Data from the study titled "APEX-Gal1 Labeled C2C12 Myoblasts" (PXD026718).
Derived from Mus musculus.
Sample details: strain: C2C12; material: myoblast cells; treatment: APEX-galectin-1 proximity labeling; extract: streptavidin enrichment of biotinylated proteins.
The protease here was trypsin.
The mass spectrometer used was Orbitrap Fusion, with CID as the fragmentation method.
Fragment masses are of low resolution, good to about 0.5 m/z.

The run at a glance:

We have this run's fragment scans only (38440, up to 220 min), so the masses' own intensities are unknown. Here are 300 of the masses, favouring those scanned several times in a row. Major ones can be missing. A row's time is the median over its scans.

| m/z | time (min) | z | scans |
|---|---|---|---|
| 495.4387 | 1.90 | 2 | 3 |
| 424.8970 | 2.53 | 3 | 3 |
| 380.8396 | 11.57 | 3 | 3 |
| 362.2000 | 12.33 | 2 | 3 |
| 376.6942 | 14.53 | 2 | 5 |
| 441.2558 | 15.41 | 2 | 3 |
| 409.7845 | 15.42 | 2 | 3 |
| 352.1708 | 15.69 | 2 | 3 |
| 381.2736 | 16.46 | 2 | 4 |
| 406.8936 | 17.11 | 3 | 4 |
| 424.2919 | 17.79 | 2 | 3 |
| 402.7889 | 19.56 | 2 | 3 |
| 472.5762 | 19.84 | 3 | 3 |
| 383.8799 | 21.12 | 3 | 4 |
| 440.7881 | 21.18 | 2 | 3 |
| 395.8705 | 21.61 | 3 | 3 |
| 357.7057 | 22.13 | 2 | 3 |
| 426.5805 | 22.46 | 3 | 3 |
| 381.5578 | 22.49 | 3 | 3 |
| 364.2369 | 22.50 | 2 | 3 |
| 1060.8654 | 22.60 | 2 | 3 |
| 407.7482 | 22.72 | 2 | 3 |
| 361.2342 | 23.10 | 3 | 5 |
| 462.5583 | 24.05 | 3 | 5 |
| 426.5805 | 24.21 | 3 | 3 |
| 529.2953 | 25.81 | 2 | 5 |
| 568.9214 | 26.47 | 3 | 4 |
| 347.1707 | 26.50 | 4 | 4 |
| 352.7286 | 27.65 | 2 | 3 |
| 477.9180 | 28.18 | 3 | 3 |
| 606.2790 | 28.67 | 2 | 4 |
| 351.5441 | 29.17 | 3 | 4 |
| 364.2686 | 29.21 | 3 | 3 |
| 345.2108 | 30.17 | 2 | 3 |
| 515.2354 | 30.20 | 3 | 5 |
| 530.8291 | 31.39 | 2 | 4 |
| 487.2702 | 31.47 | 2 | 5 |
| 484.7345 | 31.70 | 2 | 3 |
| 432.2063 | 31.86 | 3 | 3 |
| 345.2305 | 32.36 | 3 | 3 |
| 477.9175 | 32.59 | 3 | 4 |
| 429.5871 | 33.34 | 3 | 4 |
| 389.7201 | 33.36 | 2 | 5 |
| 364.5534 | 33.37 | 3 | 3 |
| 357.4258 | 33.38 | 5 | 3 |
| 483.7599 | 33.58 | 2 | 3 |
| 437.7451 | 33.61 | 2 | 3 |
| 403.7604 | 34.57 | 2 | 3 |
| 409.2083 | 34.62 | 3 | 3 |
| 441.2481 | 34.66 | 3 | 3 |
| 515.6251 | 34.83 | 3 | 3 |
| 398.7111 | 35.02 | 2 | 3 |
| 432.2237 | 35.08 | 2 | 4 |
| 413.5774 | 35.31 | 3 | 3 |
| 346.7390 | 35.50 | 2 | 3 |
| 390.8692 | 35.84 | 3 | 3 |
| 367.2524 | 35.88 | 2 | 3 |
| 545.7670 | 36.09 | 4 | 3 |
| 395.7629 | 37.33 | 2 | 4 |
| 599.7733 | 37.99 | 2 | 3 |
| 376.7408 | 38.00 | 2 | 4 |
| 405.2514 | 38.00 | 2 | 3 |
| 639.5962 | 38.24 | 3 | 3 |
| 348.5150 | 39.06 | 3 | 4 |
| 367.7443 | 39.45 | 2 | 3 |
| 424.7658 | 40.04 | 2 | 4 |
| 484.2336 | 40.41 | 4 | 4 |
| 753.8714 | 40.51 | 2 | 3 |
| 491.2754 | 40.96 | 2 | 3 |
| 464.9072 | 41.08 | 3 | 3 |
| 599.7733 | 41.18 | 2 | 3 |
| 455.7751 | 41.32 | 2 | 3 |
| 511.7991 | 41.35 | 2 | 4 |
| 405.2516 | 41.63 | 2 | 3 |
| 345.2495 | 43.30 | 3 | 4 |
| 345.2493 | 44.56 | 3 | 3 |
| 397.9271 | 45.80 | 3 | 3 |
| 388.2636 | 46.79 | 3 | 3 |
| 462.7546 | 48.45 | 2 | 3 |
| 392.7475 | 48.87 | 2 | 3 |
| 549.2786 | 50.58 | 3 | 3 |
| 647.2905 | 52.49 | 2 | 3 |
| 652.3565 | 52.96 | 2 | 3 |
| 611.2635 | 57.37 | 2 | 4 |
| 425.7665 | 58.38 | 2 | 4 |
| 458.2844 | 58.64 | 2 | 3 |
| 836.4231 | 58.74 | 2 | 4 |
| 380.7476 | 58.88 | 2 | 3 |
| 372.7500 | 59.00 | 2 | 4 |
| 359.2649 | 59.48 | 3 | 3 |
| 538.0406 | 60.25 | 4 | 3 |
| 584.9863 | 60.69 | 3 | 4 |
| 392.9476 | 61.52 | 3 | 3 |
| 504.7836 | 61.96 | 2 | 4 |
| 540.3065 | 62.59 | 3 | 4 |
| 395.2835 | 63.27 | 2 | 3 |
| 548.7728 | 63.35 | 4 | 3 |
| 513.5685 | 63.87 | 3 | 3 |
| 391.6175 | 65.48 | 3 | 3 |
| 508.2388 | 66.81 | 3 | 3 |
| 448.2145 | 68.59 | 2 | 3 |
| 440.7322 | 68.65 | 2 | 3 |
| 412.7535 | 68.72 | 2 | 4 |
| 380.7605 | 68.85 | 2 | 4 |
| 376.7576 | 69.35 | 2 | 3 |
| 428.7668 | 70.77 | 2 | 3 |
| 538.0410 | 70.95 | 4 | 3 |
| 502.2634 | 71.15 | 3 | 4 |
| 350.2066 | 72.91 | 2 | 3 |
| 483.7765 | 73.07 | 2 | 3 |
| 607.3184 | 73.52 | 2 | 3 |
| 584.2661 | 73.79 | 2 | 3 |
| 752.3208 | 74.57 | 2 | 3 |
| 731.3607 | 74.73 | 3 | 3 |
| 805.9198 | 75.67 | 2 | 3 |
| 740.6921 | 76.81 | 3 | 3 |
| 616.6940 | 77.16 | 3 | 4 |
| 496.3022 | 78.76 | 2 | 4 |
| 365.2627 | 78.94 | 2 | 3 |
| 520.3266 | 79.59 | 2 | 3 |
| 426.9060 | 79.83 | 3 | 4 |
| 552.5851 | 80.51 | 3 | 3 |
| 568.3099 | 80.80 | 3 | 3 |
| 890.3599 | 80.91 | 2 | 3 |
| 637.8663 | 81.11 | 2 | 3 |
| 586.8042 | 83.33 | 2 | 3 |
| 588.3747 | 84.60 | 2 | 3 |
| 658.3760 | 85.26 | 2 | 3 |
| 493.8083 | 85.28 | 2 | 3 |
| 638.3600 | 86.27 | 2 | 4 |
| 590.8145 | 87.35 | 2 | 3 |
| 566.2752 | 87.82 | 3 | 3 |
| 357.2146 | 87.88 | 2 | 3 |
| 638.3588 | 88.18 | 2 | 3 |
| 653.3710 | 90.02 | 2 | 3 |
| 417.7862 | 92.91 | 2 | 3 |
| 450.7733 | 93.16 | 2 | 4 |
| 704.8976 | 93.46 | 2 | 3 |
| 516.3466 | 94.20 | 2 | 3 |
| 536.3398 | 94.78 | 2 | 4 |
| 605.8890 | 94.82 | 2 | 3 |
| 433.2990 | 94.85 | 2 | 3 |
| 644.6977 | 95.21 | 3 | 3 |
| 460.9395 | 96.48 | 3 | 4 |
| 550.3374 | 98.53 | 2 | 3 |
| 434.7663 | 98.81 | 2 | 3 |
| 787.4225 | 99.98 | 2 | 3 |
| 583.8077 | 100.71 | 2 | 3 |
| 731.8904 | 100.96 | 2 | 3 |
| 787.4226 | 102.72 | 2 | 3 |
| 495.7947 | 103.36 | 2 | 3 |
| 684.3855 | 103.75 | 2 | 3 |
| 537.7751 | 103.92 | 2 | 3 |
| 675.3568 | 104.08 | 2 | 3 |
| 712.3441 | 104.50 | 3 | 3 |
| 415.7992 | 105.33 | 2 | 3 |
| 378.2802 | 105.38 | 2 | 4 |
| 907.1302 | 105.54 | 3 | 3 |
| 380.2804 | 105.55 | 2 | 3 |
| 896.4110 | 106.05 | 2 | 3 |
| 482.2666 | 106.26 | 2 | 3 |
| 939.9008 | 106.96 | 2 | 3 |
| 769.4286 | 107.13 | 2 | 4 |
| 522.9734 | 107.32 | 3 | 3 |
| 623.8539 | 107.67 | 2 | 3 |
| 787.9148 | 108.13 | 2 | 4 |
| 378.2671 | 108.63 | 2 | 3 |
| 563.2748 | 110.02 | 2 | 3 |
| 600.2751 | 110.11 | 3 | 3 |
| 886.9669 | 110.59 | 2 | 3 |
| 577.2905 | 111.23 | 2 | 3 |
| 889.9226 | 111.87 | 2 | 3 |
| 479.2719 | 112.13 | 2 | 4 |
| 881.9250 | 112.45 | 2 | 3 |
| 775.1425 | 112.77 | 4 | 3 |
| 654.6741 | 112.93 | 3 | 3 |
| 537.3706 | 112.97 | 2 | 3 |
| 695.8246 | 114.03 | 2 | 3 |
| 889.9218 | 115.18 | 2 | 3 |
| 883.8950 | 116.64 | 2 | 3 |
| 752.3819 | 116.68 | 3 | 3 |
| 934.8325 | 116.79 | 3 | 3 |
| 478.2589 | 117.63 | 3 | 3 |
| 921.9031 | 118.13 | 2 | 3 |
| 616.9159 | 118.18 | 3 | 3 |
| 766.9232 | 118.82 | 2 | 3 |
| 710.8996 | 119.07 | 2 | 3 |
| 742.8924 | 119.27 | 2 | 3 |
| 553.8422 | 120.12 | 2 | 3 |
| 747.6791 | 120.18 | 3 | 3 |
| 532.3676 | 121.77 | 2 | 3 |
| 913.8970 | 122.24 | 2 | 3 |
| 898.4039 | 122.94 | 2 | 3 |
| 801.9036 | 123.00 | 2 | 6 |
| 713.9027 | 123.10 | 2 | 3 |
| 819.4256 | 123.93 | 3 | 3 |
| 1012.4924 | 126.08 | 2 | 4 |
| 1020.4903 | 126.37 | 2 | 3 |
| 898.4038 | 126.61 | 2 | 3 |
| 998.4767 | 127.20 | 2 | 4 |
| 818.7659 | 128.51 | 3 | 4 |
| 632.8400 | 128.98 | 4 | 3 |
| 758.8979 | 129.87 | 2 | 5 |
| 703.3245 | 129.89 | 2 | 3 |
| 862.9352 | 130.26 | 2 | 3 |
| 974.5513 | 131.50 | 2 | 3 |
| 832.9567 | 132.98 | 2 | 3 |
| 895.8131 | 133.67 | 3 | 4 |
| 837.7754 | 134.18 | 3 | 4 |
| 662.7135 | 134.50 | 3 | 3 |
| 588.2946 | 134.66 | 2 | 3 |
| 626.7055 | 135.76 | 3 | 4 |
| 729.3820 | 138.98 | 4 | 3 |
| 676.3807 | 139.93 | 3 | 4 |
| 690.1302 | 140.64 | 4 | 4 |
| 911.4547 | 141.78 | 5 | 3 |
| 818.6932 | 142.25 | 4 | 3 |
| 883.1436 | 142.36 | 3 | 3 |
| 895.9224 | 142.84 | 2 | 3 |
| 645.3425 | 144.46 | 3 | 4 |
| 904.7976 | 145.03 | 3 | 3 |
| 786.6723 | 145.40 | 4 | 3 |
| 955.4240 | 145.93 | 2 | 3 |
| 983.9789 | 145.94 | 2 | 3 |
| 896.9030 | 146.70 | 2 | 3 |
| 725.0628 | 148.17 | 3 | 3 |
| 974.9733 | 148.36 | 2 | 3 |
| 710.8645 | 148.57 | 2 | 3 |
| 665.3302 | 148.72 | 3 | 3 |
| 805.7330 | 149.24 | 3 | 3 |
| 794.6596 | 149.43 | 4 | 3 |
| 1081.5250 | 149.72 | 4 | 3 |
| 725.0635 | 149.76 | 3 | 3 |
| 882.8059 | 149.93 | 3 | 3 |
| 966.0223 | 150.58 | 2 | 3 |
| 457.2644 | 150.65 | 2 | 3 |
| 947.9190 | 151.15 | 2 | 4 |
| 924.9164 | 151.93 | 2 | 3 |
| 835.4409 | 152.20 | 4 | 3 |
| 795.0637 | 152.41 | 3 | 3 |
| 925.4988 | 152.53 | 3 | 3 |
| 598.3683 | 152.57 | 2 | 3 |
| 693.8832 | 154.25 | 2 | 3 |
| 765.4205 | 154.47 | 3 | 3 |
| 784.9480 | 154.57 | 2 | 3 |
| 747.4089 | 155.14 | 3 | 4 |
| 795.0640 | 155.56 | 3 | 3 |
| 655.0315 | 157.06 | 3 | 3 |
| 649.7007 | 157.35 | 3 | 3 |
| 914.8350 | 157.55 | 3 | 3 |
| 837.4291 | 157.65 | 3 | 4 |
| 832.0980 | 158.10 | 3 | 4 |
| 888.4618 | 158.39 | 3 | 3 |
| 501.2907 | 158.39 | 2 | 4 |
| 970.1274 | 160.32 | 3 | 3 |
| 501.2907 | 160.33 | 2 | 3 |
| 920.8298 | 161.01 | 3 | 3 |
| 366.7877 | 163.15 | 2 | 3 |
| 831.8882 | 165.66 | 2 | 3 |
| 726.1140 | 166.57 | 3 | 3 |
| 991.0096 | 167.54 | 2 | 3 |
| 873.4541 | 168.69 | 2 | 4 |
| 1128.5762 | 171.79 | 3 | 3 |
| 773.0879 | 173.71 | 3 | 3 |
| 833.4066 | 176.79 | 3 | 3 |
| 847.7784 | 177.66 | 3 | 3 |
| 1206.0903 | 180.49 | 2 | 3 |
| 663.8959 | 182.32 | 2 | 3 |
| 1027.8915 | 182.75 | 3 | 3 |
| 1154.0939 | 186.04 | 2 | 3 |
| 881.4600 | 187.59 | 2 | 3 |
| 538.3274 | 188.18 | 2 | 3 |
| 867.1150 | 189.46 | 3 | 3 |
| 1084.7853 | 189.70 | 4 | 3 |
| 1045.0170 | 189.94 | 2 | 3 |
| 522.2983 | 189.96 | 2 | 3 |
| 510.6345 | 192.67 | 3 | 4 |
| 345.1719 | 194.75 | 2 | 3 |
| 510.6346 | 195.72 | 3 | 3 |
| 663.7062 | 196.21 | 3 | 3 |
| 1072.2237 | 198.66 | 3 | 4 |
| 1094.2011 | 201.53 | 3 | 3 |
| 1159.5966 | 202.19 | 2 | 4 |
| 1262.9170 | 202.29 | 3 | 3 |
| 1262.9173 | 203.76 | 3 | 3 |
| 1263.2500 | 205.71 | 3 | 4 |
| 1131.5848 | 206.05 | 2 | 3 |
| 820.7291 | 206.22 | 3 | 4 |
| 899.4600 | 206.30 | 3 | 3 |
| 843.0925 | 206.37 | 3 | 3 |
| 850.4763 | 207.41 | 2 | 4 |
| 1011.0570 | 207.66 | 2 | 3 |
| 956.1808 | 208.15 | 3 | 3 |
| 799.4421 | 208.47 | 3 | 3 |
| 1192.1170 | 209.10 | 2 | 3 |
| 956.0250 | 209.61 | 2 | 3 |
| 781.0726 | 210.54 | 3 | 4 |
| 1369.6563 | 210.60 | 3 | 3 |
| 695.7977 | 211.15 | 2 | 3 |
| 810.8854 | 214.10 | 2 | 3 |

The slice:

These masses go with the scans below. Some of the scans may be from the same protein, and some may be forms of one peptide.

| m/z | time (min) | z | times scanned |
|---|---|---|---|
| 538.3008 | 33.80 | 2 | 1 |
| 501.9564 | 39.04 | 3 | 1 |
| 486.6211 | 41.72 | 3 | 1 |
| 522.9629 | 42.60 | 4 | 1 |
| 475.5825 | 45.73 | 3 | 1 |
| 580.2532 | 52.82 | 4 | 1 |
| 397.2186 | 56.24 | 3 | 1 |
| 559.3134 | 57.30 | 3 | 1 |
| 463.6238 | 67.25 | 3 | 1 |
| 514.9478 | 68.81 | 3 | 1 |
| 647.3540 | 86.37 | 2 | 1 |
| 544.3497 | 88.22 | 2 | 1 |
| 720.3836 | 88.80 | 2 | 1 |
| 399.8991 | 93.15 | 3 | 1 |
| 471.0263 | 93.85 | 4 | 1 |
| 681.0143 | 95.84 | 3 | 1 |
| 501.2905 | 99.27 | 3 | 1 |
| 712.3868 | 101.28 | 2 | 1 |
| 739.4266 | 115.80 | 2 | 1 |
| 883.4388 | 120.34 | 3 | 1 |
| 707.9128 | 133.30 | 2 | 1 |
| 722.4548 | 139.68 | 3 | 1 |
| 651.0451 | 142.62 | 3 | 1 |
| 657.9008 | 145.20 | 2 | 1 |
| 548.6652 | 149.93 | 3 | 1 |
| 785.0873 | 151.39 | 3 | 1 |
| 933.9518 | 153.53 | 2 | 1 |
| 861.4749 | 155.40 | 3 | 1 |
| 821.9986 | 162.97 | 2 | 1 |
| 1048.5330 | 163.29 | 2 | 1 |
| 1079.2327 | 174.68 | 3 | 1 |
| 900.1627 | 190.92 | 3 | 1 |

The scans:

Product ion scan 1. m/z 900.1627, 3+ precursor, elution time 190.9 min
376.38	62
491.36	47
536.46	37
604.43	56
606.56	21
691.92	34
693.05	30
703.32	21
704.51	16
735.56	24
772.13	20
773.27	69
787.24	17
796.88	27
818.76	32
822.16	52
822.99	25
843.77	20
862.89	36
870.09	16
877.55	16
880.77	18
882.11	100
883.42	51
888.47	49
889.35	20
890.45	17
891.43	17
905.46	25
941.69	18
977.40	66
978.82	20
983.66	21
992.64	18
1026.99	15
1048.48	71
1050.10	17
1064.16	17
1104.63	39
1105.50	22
Ranking:
* GVAALTSDPAVQAIVLDTASDVLDK[+229.1629]: 90%
Fragment annotation:
- y1, 376.38
- y2, 491.36
- y3, 604.43
- y5, 818.76
- y6, 905.46
- y17 2+, 992.64
- y18 2+, 1050.10
- b10, 883.42
- b22 2+, 1048.48
- b23 2+, 1104.63
- y17-H2O 2+, 983.66
- y4 or y11 2+, 703.32
- b19-H2O 2+ or y6-NH3, 888.47

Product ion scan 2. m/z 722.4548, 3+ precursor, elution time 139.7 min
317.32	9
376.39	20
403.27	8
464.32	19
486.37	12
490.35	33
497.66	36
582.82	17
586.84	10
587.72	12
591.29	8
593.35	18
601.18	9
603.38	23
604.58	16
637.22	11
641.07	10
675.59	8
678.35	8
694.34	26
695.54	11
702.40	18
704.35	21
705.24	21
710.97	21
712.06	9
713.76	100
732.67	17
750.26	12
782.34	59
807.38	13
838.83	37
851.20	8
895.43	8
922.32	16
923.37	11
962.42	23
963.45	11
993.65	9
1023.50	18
Ranking:
* VAIVK[+229.1629]PGVPMEIVLNK[+229.1629]: 90%
Fragment annotation:
- y1, 376.39
- y2, 490.35
- y3, 603.38
- y4, 702.40
- y8 2+, 586.84
- y11 2+, 713.76
- b8, 993.65
- b8 2+, 497.66
- b11 2+, 675.59
- b12 2+, 732.67
- b13 2+, 782.34
- b14 2+, 838.83
- b15 2+, 895.43

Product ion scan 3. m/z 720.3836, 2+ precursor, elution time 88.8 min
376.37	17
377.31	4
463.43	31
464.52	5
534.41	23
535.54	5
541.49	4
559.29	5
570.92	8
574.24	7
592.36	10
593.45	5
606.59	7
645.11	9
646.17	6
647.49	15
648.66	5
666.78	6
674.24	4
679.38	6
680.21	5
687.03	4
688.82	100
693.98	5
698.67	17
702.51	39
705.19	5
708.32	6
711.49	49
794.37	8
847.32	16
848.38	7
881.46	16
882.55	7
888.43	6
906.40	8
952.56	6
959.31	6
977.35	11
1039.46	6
Ranking:
* IDATSASM[+15.9949]LASK[+229.1629]: 99%
Fragment annotation:
- y1, 376.37
- y2, 463.43
- y3, 534.41
- y4, 647.49
- y5, 794.37
- y6, 881.46
- y7, 952.56
- y8, 1039.46
- y9 2+, 570.92
- b6, 559.29
- b9, 906.40
- b10, 977.35
- b9-H2O, 888.43
- b10-H2O, 959.31
- p-H2O 2+, 711.49
- y1 13C, 377.31
- y2 13C, 464.52
- y3 13C, 535.54
- y4 13C, 648.66
- y6 13C, 882.55

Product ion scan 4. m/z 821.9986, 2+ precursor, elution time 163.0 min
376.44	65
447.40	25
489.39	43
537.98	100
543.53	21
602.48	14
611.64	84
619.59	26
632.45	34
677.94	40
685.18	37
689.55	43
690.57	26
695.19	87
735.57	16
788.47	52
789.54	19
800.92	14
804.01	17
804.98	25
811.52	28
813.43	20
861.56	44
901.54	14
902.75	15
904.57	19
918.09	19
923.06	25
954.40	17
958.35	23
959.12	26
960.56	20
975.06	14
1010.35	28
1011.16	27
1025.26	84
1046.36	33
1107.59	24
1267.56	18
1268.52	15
Ranking:
* IGDLQSQIVSLLK[+229.1629]: 99%
Fragment annotation:
- y1, 376.44
- y2, 489.39
- y3, 602.48
- y4, 689.55
- y5, 788.47
- y6, 901.54
- b9, 954.40
- b12, 1267.56
- y5 13C, 789.54
- b12 13C, 1268.52

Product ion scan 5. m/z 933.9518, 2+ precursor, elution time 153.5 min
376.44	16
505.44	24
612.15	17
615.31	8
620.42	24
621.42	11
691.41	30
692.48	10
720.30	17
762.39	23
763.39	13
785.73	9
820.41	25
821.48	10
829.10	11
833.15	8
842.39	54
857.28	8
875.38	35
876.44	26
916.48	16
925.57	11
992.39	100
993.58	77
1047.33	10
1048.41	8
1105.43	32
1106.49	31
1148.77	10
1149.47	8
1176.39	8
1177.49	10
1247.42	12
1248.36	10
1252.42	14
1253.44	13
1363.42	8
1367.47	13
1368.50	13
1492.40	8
Ranking:
* IAWEDFLGDEADEK[+229.1629]: 99%
Fragment annotation:
- y1, 376.44
- y2, 505.44
- y3, 620.42
- y4, 691.41
- y5, 820.41
- y7, 992.39
- y8, 1105.43
- y9, 1252.42
- y10, 1367.47
- y12 2+, 842.39
- b5, 615.31
- b6, 762.39
- b7, 875.38
- b9, 1047.33
- b10, 1176.39
- b11, 1247.42
- y12-H2O 2+, 833.15
- b7-H2O, 857.28
- y3 13C, 621.42
- y4 13C, 692.48
- b6 13C, 763.39
- y5 13C, 821.48
- y7 13C, 993.58
- b9 13C, 1048.41
- b11 13C, 1248.36
- y9 13C, 1253.44
- y10 13C, 1368.50

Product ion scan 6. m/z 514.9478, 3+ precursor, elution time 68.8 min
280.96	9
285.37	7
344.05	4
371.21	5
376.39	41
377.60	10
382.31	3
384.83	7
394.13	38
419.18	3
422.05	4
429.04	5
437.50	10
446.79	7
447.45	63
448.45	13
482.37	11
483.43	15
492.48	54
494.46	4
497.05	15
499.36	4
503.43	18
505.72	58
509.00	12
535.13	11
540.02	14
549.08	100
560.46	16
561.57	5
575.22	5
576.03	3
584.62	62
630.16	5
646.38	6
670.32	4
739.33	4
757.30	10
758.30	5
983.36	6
Ranking:
* FHHTFSPEIAK[+229.1629]: 99%
Fragment annotation:
- y1, 376.39
- y2, 447.45
- y3, 560.46
- y3 2+, 280.96
- y6 2+, 437.50
- y9 2+, 630.16
- b2, 285.37
- b5, 670.32
- b6, 757.30
- b8, 983.36
- b8 2+, 492.48
- b9 2+, 549.08
- b10 2+, 584.62
- y5-H2O 2+, 384.83
- b6-H2O, 739.33
- b8-H2O 2+, 483.43
- b9-H2O 2+, 540.02
- y5 2+ or a3, 394.13
- p-H2O 3+, 509.00
- y2 13C, 448.45
- b6 13C, 758.30

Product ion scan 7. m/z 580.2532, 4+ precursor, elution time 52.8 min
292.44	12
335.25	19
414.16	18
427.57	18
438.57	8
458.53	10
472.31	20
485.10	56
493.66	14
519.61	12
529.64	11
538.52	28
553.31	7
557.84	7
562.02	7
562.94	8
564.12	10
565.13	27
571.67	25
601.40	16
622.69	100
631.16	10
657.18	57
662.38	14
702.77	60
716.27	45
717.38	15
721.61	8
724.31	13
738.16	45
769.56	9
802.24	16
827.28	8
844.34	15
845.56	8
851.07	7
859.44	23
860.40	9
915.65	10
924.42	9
Ranking:
* [+229.1629]-RGPALEDC[+57.0215]DC[+57.0215]AQDEHC[+57.0215]R: 99%
Fragment annotation:
- y2, 335.25
- y3, 472.31
- y4, 601.40
- y5, 716.27
- y6, 844.34
- y7 2+, 458.53
- y8 2+, 538.52
- b6 2+, 427.57
- b7 2+, 485.10
- b8 2+, 565.13
- b9 2+, 622.69
- b10 2+, 702.77
- b11 2+, 738.16
- b12 2+, 802.24
- b13 2+, 859.44
- y6-NH3, 827.28
- y11-H2O 2+ or b5, 724.31
- y5 13C, 717.38

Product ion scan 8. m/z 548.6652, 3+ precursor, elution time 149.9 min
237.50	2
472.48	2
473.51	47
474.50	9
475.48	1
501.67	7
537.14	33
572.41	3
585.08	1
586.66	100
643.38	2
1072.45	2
Ranking:
* [+229.1629]-AVIEDMLAVPK[+229.1629]: 90%
Fragment annotation:
- y2, 473.51
- y2 2+, 237.50
- y3, 572.41
- y4, 643.38
- b8, 1072.45
- b8 2+, 537.14
- b9 2+, 586.66
- y2 13C, 474.50

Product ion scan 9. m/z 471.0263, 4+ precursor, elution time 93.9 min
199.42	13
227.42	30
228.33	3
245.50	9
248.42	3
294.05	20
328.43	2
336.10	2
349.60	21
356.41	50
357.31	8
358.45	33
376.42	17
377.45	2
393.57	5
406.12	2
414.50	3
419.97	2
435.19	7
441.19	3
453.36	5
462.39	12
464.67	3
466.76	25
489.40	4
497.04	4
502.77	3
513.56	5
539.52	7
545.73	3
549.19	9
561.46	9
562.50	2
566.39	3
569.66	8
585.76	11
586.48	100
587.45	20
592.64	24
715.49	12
Ranking:
* NIK[+229.1629]ILEDEPHSK[+229.1629]: 95%
Fragment annotation:
- y1, 376.42
- y1-H2O, 358.45
- b4 2+ or y4 2+, 349.60
- y8 2+ or b8 2+, 592.64
- p-H2O 4+, 466.76
- y1 13C, 377.45

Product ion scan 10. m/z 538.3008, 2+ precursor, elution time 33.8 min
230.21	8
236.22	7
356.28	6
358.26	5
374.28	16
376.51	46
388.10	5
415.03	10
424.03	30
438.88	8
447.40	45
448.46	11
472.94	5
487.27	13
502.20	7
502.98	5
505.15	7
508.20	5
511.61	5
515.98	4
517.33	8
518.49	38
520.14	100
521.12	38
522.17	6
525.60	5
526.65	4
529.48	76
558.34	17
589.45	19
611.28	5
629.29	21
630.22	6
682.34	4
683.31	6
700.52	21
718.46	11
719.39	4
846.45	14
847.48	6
Ranking:
* TQQEAAAK[+229.1629]: 99%
Fragment annotation:
- y1, 376.51
- y2, 447.40
- y3, 518.49
- y4, 589.45
- y5, 718.46
- y6, 846.45
- y6 2+, 424.03
- b2, 230.21
- b3, 358.26
- b4, 487.27
- b5, 558.34
- b6, 629.29
- y6-H2O 2+, 415.03
- b6-H2O, 611.28
- b7-H2O, 682.34
- b7-NH3, 683.31
- y5-H2O or b7, 700.52
- p-H2O 2+, 529.48
- y2 13C, 448.46
- b6 13C, 630.22
- y5 13C, 719.39
- y6 13C, 847.48

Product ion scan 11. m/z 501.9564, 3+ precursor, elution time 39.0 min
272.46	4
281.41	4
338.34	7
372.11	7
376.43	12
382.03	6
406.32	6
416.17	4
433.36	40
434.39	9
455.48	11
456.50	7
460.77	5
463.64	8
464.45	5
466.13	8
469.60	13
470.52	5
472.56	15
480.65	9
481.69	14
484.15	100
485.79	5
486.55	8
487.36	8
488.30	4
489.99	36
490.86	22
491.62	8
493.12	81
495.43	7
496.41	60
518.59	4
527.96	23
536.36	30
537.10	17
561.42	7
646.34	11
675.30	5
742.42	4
Ranking:
* K[+229.1629]PEGTSNQGK[+229.1629]: 75%
* [+229.1629]-KPEGTSNQGK[+229.1629]: 10%
These differ only in where the modification sits.
Fragment annotation (best match):
- y1, 376.43
- y2, 433.36
- y3, 561.42
- y5 2+, 382.03
- y7 2+, 460.77
- b2, 455.48
- b5, 742.42
- b7 2+, 472.56
- b8 2+, 536.36
- p-H2O 3+, 496.41
- y2 13C, 434.39

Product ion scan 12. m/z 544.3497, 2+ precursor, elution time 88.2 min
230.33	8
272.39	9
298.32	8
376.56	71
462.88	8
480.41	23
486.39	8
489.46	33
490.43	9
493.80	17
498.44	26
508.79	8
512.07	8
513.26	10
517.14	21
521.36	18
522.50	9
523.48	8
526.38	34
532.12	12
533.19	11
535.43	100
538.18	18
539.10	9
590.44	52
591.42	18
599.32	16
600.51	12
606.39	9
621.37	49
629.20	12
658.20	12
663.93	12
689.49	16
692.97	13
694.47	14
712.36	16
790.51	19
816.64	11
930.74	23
Ranking:
* TPVTVTLK[+229.1629]: 99%
Fragment annotation:
- y1, 376.56
- y2, 489.46
- y3, 590.44
- y4, 689.49
- y5, 790.51
- y7 2+, 493.80
- b3, 298.32
- b5, 498.44
- b6, 599.32
- b7, 712.36
- b5-H2O, 480.41
- b7-H2O, 694.47
- p-H2O 2+, 535.43
- y2 13C, 490.43
- y3 13C, 591.42

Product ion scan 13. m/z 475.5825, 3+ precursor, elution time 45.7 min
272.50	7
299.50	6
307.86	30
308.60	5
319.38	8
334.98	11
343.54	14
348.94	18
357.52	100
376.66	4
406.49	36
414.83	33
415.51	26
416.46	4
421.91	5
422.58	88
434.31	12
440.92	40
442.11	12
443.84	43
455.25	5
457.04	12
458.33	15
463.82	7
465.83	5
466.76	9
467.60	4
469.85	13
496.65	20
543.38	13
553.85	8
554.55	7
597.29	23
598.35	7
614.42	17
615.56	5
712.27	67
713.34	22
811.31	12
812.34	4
Ranking:
* K[+229.1629]GQAVDYDGSR: 95%
Fragment annotation:
- y3, 319.38
- y4, 434.31
- y5, 597.29
- y5 2+, 299.50
- y6, 712.27
- y7, 811.31
- y7 2+, 406.49
- b3, 543.38
- b3 2+, 272.50
- b4, 614.42
- b4 2+, 307.86
- b5 2+, 357.52
- b6 2+, 414.83
- b8 2+, 553.85
- b7 2+ or y9-H2O 2+, 496.65
- p-H2O 3+, 469.85
- y5 13C, 598.35
- b4 13C, 615.56
- y7 13C, 812.34

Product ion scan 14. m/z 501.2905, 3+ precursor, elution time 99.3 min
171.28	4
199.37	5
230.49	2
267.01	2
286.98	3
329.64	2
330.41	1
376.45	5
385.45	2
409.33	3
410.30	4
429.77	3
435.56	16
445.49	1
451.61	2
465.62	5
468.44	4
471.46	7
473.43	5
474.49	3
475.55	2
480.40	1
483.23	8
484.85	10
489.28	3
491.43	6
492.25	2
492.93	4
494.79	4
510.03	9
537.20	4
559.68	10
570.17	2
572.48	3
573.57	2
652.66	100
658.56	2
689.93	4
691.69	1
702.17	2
Ranking:
* VVWVEEIDK[+229.1629]R: 50%
* VVWVEELDK[+229.1629]R: 50%
The sequence fits with Ile and with Leu.
Fragment annotation (best match):
- y6 2+, 510.03
- y7 2+, 559.68
- y8 2+, 652.66
- y8 3+, 435.56
- y9 2+, 702.17

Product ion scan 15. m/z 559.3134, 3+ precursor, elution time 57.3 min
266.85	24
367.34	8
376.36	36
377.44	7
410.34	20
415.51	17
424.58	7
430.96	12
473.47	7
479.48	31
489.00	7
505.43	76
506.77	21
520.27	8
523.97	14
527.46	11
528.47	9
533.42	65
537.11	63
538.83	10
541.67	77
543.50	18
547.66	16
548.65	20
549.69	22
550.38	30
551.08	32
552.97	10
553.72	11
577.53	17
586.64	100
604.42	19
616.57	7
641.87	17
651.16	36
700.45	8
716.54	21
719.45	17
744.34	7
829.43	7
Ranking:
* AK[+229.1629]EAAEQDVEK[+229.1629]: 99%
Fragment annotation:
- y1, 376.36
- y2, 505.43
- y3, 604.42
- y4, 719.45
- y5 2+, 424.58
- y6 2+, 489.00
- b5, 700.45
- b6, 829.43
- b7 2+, 479.48
- b8 2+, 537.11
- b9 2+, 586.64
- b10 2+, 651.16
- b9-H2O 2+, 577.53
- b10-H2O 2+, 641.87
- b6 2+ or y5-H2O 2+, 415.51
- p-H2O 3+, 553.72
- y1 13C, 377.44

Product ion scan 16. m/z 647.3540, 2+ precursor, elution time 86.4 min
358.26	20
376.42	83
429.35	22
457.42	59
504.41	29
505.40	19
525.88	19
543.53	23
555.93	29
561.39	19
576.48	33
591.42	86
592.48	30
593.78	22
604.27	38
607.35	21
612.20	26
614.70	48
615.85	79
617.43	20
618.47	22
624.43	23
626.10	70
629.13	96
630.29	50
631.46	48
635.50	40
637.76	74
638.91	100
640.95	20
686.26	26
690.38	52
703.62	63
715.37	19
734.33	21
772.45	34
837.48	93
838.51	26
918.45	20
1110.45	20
Ranking:
* DQNVFVSQK[+229.1629]: 99%
Fragment annotation:
- y1, 376.42
- y2, 504.41
- y3, 591.42
- y4, 690.38
- y5, 837.48
- y7 2+, 525.88
- b3, 358.26
- b4, 457.42
- b5, 604.27
- b8, 918.45
- b6-NH3, 686.26
- b7-H2O, 772.45
- y3 13C, 592.48
- y5 13C, 838.51

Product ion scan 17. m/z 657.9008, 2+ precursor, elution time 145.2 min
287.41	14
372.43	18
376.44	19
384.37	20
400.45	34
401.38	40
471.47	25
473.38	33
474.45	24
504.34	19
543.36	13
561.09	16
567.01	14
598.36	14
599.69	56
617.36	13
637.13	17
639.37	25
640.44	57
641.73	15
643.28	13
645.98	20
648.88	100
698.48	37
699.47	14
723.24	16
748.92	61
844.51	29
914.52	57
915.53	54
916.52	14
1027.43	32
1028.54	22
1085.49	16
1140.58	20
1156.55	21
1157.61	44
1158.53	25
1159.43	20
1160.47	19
Ranking:
* [+229.1629]-GLAGAVSELLR: 99%
Fragment annotation:
- y3, 401.38
- y5, 617.36
- y8, 844.51
- y9, 915.53
- b1, 287.41
- b2, 400.45
- b3, 471.47
- b6, 698.48
- b8, 914.52
- b9, 1027.43
- b10, 1140.58
- y3-NH3, 384.37
- a2, 372.43
- p-H2O 2+, 648.88
- b6 13C, 699.47
- y9 13C, 916.52

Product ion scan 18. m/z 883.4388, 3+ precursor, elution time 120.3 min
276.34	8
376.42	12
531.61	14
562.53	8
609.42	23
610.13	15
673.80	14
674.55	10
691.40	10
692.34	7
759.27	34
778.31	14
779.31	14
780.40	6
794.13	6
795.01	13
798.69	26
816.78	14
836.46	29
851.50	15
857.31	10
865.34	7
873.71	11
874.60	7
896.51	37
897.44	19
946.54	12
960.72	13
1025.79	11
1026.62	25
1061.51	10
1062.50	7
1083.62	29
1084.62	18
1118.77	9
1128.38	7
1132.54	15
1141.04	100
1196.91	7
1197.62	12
Ranking:
* AALLNDC[+57.0215]VC[+57.0215]DGLERPIC[+57.0215]ESVK[+229.1629]: 99%
Fragment annotation:
- y1, 376.42
- y3, 562.53
- y4, 691.40
- y5, 851.50
- y7, 1061.51
- y7 2+, 531.61
- y8 2+, 609.42
- y11 2+, 759.27
- y12 2+, 816.78
- y13 2+, 896.51
- y16 2+, 1083.62
- y18 2+, 1196.91
- y18 3+, 798.69
- y19 3+, 836.46
- b8, 857.31
- b10, 1132.54
- y7 13C, 1062.50

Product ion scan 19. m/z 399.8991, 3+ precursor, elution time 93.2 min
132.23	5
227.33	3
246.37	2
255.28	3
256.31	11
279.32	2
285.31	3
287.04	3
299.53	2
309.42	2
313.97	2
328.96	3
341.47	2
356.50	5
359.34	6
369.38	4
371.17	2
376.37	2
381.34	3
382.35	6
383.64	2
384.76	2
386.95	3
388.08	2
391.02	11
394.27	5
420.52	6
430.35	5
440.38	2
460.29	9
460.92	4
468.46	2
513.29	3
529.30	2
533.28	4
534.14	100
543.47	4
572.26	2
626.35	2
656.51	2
Ranking:
* RK[+229.1629]EEFFI: 80%
Fragment annotation:
- y1, 132.23
- b4 2+, 386.95
- b5 2+, 460.29
- b6 2+, 534.14
- b3-NH3, 626.35

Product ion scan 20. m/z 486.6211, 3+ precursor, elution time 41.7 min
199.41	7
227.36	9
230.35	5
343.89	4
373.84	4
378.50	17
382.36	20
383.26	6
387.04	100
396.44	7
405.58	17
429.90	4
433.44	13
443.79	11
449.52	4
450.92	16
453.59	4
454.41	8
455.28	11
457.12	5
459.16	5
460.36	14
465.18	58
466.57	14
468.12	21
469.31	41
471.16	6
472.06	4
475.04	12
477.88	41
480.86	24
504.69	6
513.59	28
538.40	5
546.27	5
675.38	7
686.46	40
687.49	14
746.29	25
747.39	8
Ranking:
* K[+229.1629]AEGAPNQGK[+229.1629]: 25%
Fragment annotation:
- y2, 433.44
- y4, 675.38
- y5 2+, 387.04
- y7 2+, 450.92
- b5, 686.46
- b5 2+, 343.89
- b7 2+, 449.52
- b8 2+, 513.59
- p-H2O 3+, 480.86
- b5 13C, 687.49

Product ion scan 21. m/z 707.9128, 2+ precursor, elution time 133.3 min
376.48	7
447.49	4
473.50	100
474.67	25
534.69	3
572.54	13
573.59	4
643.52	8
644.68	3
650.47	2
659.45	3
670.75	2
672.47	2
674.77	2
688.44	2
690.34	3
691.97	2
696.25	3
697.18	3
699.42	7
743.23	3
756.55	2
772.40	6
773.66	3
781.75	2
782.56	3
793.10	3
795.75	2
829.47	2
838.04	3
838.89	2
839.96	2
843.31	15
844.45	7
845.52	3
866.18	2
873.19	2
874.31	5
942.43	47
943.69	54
Against scan 8, the neutral mass is about 229.16 Da lighter. Recurring here: scan 8's y2, y3 and y4. Shifted by that mass: scan 8's b8 to 843.31.
Ranking:
* AVIEDMLAVPK[+229.1629]: 99%
Fragment annotation:
- y1, 376.48
- y2, 473.50
- y3, 572.54
- y4, 643.52
- b6, 659.45
- b7, 772.40
- b8, 843.31
- b9, 942.43
- y2 13C, 474.67
- y3 13C, 573.59
- y4 13C, 644.68
- b8 13C, 844.45

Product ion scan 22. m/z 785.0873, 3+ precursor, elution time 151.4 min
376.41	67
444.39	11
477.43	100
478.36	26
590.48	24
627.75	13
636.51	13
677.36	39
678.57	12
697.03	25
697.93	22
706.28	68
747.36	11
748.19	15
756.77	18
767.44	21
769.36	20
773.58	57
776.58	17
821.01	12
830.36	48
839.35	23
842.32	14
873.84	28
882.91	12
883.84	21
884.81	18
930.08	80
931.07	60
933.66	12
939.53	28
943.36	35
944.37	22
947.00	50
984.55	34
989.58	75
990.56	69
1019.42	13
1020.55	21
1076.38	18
Ranking:
* EVSQPDWTPPPEVTLSLTK[+229.1629]: 99%
Fragment annotation:
- y1, 376.41
- y2, 477.43
- y3, 590.48
- y4, 677.36
- y11 2+, 706.28
- y12 2+, 756.77
- y16 2+, 1019.42
- b4, 444.39
- b7, 842.32
- b8, 943.36
- b15 2+, 839.35
- b16 2+, 882.91
- b18 2+, 989.58
- y11-H2O 2+, 697.03
- b17-H2O 2+, 930.08
- b14-H2O 2+ or y5-NH3, 773.58
- y2 13C, 478.36
- b8 13C, 944.37

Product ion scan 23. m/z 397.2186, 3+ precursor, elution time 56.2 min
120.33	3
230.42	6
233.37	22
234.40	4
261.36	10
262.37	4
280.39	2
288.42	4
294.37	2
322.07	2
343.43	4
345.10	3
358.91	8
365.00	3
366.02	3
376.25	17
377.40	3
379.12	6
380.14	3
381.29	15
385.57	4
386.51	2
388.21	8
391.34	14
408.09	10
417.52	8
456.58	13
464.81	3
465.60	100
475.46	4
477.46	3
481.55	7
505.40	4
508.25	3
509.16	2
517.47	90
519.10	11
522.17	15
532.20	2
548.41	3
Ranking:
* FIDEHATK[+229.1629]: 99%
Fragment annotation:
- y2, 477.46
- y3, 548.41
- y4 2+, 343.43
- y6 2+, 465.60
- y7 2+, 522.17
- b2, 261.36
- b4, 505.40
- y6-H2O 2+, 456.58
- a2, 233.37
- b3 or y1, 376.25
- y5 2+ or b7 2+, 408.09
- p-H2O 3+, 391.34

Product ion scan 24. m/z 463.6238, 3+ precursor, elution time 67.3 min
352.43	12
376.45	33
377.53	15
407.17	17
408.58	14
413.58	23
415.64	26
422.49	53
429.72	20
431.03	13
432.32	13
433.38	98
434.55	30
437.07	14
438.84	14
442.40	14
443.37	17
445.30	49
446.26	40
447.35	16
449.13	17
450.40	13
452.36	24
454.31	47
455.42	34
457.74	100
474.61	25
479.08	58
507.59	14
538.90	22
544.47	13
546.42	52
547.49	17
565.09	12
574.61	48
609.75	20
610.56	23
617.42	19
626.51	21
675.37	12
Ranking:
* AVGK[+229.1629]EELGK[+229.1629]: 80%
Fragment annotation:
- y1, 376.45
- y2, 433.38
- y3, 546.42
- y4, 675.37
- b6 2+, 422.49
- b7 2+, 479.08
- b8 2+, 507.59
- p-H2O 3+, 457.74
- y2 13C, 434.55
- y3 13C, 547.49

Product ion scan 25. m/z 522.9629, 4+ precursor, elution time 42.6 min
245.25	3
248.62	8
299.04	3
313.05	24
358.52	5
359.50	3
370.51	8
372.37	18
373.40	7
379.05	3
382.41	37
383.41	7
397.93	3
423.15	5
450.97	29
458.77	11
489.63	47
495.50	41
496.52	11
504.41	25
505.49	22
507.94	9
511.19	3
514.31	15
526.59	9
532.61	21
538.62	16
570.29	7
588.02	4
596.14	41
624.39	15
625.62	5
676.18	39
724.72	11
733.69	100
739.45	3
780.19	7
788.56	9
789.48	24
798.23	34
Relative to scan 7, the neutral mass is about 229.16 Da lighter. Recurring here: that scan's y8 2+. Moved by the same mass, divided by the ion's charge: that scan's b6 2+ to 313.05, b7 2+ to 370.51, b9 2+ to 507.94.
Ranking:
* RGPALEDC[+57.0215]DC[+57.0215]AQDEHC[+57.0215]R: 99%
Fragment annotation:
- y8 2+, 538.62
- y9 2+, 596.14
- y10 2+, 676.18
- y11 2+, 733.69
- y11 3+, 489.63
- y12 2+, 798.23
- y12 3+, 532.61
- b4, 382.41
- b5, 495.50
- b6, 624.39
- b6 2+, 313.05
- b7, 739.45
- b7 2+, 370.51
- b9 2+, 507.94
- b4 13C, 383.41
- b5 13C, 496.52

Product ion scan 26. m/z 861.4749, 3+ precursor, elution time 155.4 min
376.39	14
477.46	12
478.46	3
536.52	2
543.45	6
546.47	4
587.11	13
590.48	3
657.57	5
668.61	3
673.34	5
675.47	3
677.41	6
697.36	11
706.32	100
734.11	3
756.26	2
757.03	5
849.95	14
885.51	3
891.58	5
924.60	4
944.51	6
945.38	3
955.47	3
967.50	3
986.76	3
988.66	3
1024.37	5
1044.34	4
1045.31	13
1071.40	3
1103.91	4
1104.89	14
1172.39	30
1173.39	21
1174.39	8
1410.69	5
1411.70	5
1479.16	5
Compared with scan 22, the neutral mass is about 229.16 Da heavier. Recurring here: that scan's y1, y2, y3, y4 and y11 2+. Moved by the same mass: scan 22's b4 to 673.34, b7 to 1071.40, b8 to 1172.39.
Ranking:
* [+229.1629]-EVSQPDWTPPPEVTLSLTK[+229.1629]: 99%
Fragment annotation:
- y1, 376.39
- y2, 477.46
- y3, 590.48
- y4, 677.41
- y6, 891.58
- y10 2+, 657.57
- y11, 1410.69
- y11 2+, 706.32
- y13 2+, 849.95
- y15 2+, 955.47
- b4, 673.34
- b6, 885.51
- b7, 1071.40
- b8, 1172.39
- b8 2+, 587.11
- b15-H2O 2+, 944.51
- y11-NH3 2+ or y11-H2O 2+, 697.36
- y2 13C, 478.46
- b8 13C, 1173.39
- y11 13C, 1411.70

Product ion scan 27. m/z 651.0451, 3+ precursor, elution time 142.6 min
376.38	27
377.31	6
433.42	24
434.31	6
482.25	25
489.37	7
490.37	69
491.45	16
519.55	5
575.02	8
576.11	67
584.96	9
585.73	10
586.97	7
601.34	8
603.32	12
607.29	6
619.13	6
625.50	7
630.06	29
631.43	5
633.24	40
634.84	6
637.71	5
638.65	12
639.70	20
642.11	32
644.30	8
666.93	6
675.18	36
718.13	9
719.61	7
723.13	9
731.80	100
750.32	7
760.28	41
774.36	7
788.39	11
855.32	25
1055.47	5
Ranking:
* IEDGVPQHLVLFLGGK[+229.1629]: 99%
Fragment annotation:
- y1, 376.38
- y2, 433.42
- y3, 490.37
- y4, 603.32
- y7 2+, 482.25
- y9 2+, 607.29
- y11 2+, 719.61
- y14 2+, 855.32
- b11 2+, 601.34
- b12 2+, 675.18
- b13 2+, 731.80
- b14 2+, 760.28
- b15 2+, 788.39
- y1 13C, 377.31
- y2 13C, 434.31
- y3 13C, 491.45

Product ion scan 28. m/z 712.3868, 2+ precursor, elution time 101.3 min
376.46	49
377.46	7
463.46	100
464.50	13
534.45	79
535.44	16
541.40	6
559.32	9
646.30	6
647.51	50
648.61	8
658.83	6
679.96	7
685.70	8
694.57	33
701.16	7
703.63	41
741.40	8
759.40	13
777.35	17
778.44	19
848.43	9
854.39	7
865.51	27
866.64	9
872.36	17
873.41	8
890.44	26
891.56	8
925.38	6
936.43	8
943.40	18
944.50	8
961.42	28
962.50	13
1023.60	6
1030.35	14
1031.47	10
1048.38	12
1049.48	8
Against scan 3, the neutral mass is about 15.99 Da lighter. Recurring here: scan 3's b6, y1, y2, y3 and y4. Moved by the same mass: that scan's b9 to 890.44, b10 to 961.42, y5 to 778.44, y6 to 865.51, y7 to 936.43.
Ranking:
* IDATSASMLASK[+229.1629]: 99%
Fragment annotation:
- y1, 376.46
- y2, 463.46
- y3, 534.45
- y4, 647.51
- y5, 778.44
- y6, 865.51
- y7, 936.43
- y8, 1023.60
- b6, 559.32
- b7, 646.30
- b8, 777.35
- b9, 890.44
- b10, 961.42
- b11, 1048.38
- y6-NH3, 848.43
- b6-H2O, 541.40
- b8-H2O, 759.40
- b9-H2O, 872.36
- b10-H2O, 943.40
- b11-H2O, 1030.35
- p-H2O 2+, 703.63
- y1 13C, 377.46
- y2 13C, 464.50
- y3 13C, 535.44
- y4 13C, 648.61
- y6 13C, 866.64
- b9-H2O 13C, 873.41
- b9 13C, 891.56
- b10-H2O 13C, 944.50
- b10 13C, 962.50
- b11-H2O 13C, 1031.47
- b11 13C, 1049.48

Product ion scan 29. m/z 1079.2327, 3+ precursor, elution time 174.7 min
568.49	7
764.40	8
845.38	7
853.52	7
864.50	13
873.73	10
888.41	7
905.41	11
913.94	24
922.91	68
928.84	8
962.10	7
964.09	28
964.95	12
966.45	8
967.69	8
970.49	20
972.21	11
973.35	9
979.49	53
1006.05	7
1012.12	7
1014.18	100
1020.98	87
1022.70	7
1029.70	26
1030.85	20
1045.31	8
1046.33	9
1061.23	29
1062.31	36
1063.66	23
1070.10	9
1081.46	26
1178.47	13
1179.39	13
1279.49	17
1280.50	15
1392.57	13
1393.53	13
Ranking:
* SLAEDFAEQPIK[+229.1629]DAVITVPAFFNQAER: 60%
Fragment annotation:
- y6, 764.40
- y10, 1178.47
- y11, 1279.49
- y12, 1392.57
- b15 2+, 922.91
- b16 2+, 979.49
- b17 2+, 1029.70
- y9-NH3, 1062.31
- b8-H2O, 845.38
- b18-H2O 2+, 1070.10
- b17-H2O 2+ or b17-NH3 2+, 1020.98
- y11 13C, 1280.50
- y12 13C, 1393.53

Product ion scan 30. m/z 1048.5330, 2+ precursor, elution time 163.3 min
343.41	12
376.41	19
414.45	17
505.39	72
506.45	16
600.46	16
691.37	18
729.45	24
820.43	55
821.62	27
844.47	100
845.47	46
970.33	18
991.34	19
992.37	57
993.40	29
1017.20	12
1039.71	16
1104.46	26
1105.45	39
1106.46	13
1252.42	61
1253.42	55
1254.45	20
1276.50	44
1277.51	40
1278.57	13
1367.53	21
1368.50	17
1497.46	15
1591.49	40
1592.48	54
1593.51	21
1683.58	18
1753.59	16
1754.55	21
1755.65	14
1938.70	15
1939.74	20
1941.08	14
Relative to scan 5, the neutral mass is about 229.16 Da heavier. Recurring here: that scan's y1, y2, y4, y5, y7, y8, y9 and y10. Moved by the same mass: that scan's b5 to 844.47, b6 to 991.34, b7 to 1104.46, b9 to 1276.50.
Ranking:
* [+229.1629]-IAWEDFLGDEADEK[+229.1629]: 99%
Fragment annotation:
- y1, 376.41
- y2, 505.39
- y4, 691.37
- y5, 820.43
- y7, 992.37
- y8, 1105.45
- y9, 1252.42
- y10, 1367.53
- y13, 1753.59
- b1, 343.41
- b2, 414.45
- b3, 600.46
- b4, 729.45
- b5, 844.47
- b6, 991.34
- b7, 1104.46
- b9, 1276.50
- b12, 1591.49
- p-H2O 2+, 1039.71
- y2 13C, 506.45
- y5 13C, 821.62
- b5 13C, 845.47
- y7 13C, 993.40
- y8 13C, 1106.46
- y9 13C, 1253.42
- b9 13C, 1277.51
- y10 13C, 1368.50
- y13 13C, 1754.55

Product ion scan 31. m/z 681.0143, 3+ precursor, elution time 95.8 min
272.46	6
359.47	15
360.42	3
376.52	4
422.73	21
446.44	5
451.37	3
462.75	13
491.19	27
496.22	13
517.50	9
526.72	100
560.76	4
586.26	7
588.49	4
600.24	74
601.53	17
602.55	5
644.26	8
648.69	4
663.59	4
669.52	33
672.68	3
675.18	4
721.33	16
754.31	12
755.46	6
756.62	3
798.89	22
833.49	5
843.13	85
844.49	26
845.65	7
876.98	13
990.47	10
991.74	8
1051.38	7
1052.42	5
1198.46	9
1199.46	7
Ranking:
* [+229.1629]-GGADAPGPAGAFPASAASSPR: 99%
Fragment annotation:
- y3, 359.47
- y4, 446.44
- y6, 588.49
- y9, 843.13
- y10, 990.47
- y10 2+, 496.22
- y15 2+, 672.68
- y16 2+, 721.33
- b5, 601.53
- b10 2+, 491.19
- b11, 1051.38
- b11 2+, 526.72
- b12, 1198.46
- b12 2+, 600.24
- b13 2+, 648.69
- b17 2+, 798.89
- y15-H2O 2+, 663.59
- b11-H2O 2+ or y5, 517.50
- b16-H2O 2+ or b16-NH3 2+, 754.31
- y3 13C, 360.42
- b5 13C, 602.55
- b11 13C, 1052.42
- b12 13C, 1199.46

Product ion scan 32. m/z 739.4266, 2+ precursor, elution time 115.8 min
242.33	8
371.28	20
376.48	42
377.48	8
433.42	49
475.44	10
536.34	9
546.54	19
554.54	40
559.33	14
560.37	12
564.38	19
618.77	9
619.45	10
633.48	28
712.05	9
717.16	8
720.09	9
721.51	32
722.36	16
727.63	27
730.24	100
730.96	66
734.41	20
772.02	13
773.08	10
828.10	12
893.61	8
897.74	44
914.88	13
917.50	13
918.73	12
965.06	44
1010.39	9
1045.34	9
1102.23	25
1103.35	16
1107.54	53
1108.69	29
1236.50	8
Ranking:
* QLEPIYTSLGK[+229.1629]: 99%
Fragment annotation:
- y1, 376.48
- y2, 433.42
- y3, 546.54
- y4, 633.48
- y5, 734.41
- y6, 897.74
- y8, 1107.54
- y8 2+, 554.54
- b2, 242.33
- b3, 371.28
- b5-NH3, 564.38
- p-H2O 2+, 730.24
- y1 13C, 377.48
- y8 13C, 1108.69

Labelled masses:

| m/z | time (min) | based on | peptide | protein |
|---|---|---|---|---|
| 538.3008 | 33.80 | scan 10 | TQQEAAAK[+229.1629] | Lman1 |
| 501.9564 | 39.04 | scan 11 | K[+229.1629]PEGTSNQGK[+229.1629] (site uncertain) | Rrbp1 |
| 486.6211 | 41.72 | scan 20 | K[+229.1629]AEGAPNQGK[+229.1629] (only a guess) | Rrbp1, if the peptide is right |
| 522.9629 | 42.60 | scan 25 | RGPALEDC[+57.0215]DC[+57.0215]AQDEHC[+57.0215]R | Gas1 |
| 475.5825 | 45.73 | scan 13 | K[+229.1629]GQAVDYDGSR | Pdia4 |
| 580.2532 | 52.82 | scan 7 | [+229.1629]-RGPALEDC[+57.0215]DC[+57.0215]AQDEHC[+57.0215]R | Gas1 |
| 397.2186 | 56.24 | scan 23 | FIDEHATK[+229.1629] | Pdia4 |
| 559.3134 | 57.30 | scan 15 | AK[+229.1629]EAAEQDVEK[+229.1629] | Rpl13 |
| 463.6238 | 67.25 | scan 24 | AVGK[+229.1629]EELGK[+229.1629] (uncertain) | Hyou1, if the peptide is right |
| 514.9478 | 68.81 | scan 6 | FHHTFSPEIAK[+229.1629] | Pdia4 |
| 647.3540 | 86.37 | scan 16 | DQNVFVSQK[+229.1629] | Col6a3 |
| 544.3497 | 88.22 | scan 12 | TPVTVTLK[+229.1629] | Hyou1 |
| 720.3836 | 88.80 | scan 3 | IDATSASM[+15.9949]LASK[+229.1629] | Pdia4 |
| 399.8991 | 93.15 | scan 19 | RK[+229.1629]EEFFI (uncertain) | Cadm4, if the peptide is right |
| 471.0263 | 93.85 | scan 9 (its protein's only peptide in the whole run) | NIK[+229.1629]ILEDEPHSK[+229.1629] | Arid1a (rests on one peptide) |
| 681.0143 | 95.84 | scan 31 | [+229.1629]-GGADAPGPAGAFPASAASSPR | Gas1 |
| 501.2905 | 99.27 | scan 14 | VVWVEEIDK[+229.1629]R (I or L uncertain) | Ddx3x (or a close relative) |
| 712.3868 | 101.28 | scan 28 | IDATSASMLASK[+229.1629] | Pdia4 |
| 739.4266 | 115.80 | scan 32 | QLEPIYTSLGK[+229.1629] | Pdia4 |
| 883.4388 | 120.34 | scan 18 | AALLNDC[+57.0215]VC[+57.0215]DGLERPIC[+57.0215]ESVK[+229.1629] | Gas1 |
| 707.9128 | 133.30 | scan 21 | AVIEDMLAVPK[+229.1629] | Gas1 |
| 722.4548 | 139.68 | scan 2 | VAIVK[+229.1629]PGVPMEIVLNK[+229.1629] | Hyou1 |
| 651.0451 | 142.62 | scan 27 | IEDGVPQHLVLFLGGK[+229.1629] | Col6a3 |
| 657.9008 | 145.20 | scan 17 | [+229.1629]-GLAGAVSELLR | Tln1 |
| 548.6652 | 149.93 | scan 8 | [+229.1629]-AVIEDMLAVPK[+229.1629] | Gas1 |
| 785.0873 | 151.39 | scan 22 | EVSQPDWTPPPEVTLSLTK[+229.1629] | Pdia4 |
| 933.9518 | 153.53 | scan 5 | IAWEDFLGDEADEK[+229.1629] | Cldnd1 |
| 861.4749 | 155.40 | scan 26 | [+229.1629]-EVSQPDWTPPPEVTLSLTK[+229.1629] | Pdia4 |
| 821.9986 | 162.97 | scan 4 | IGDLQSQIVSLLK[+229.1629] | Col6a3 |
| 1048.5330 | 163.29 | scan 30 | [+229.1629]-IAWEDFLGDEADEK[+229.1629] | Cldnd1 |
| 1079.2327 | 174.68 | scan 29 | SLAEDFAEQPIK[+229.1629]DAVITVPAFFNQAER (uncertain) | Hyou1, if the peptide is right |
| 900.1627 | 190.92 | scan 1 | GVAALTSDPAVQAIVLDTASDVLDK[+229.1629] | Tln1 |

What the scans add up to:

- Scans 1 and 17: 2 peptides of Talin-1 (Tln1, P26039). These scans cover residues 614-624 and 1137-1161 of its 2541 residues.
- Scans 2 and 12: 2 peptides of Hypoxia up-regulated protein 1 (Hyou1, Q9JKR6). These scans cover residues 47-62 and 68-75 of its 999 residues. Scans 24 and 29 may belong here too.
- Scans 3, 6, 13, 22, 23, 26, 28 and 32: 6 peptides of Protein disulfide-isomerase A4 (Pdia4, P08003). These scans cover residues 113-124, 138-148, 159-177, 329-339, 553-563 and 623-630 of its 638 residues.
- Scans 4, 16 and 27: 3 peptides of Collagen alpha-3(VI) chain (Col6a3, E9PWQ3). These scans cover residues 1001-1013, 1533-1548 and 1845-1853 of its 3284 residues.
- Scans 7, 8, 18, 21, 25 and 31: 4 peptides of Growth arrest-specific protein 1 (Gas1, Q01721). These scans cover residues 79-99, 118-134 and 201-232 of its 343 residues.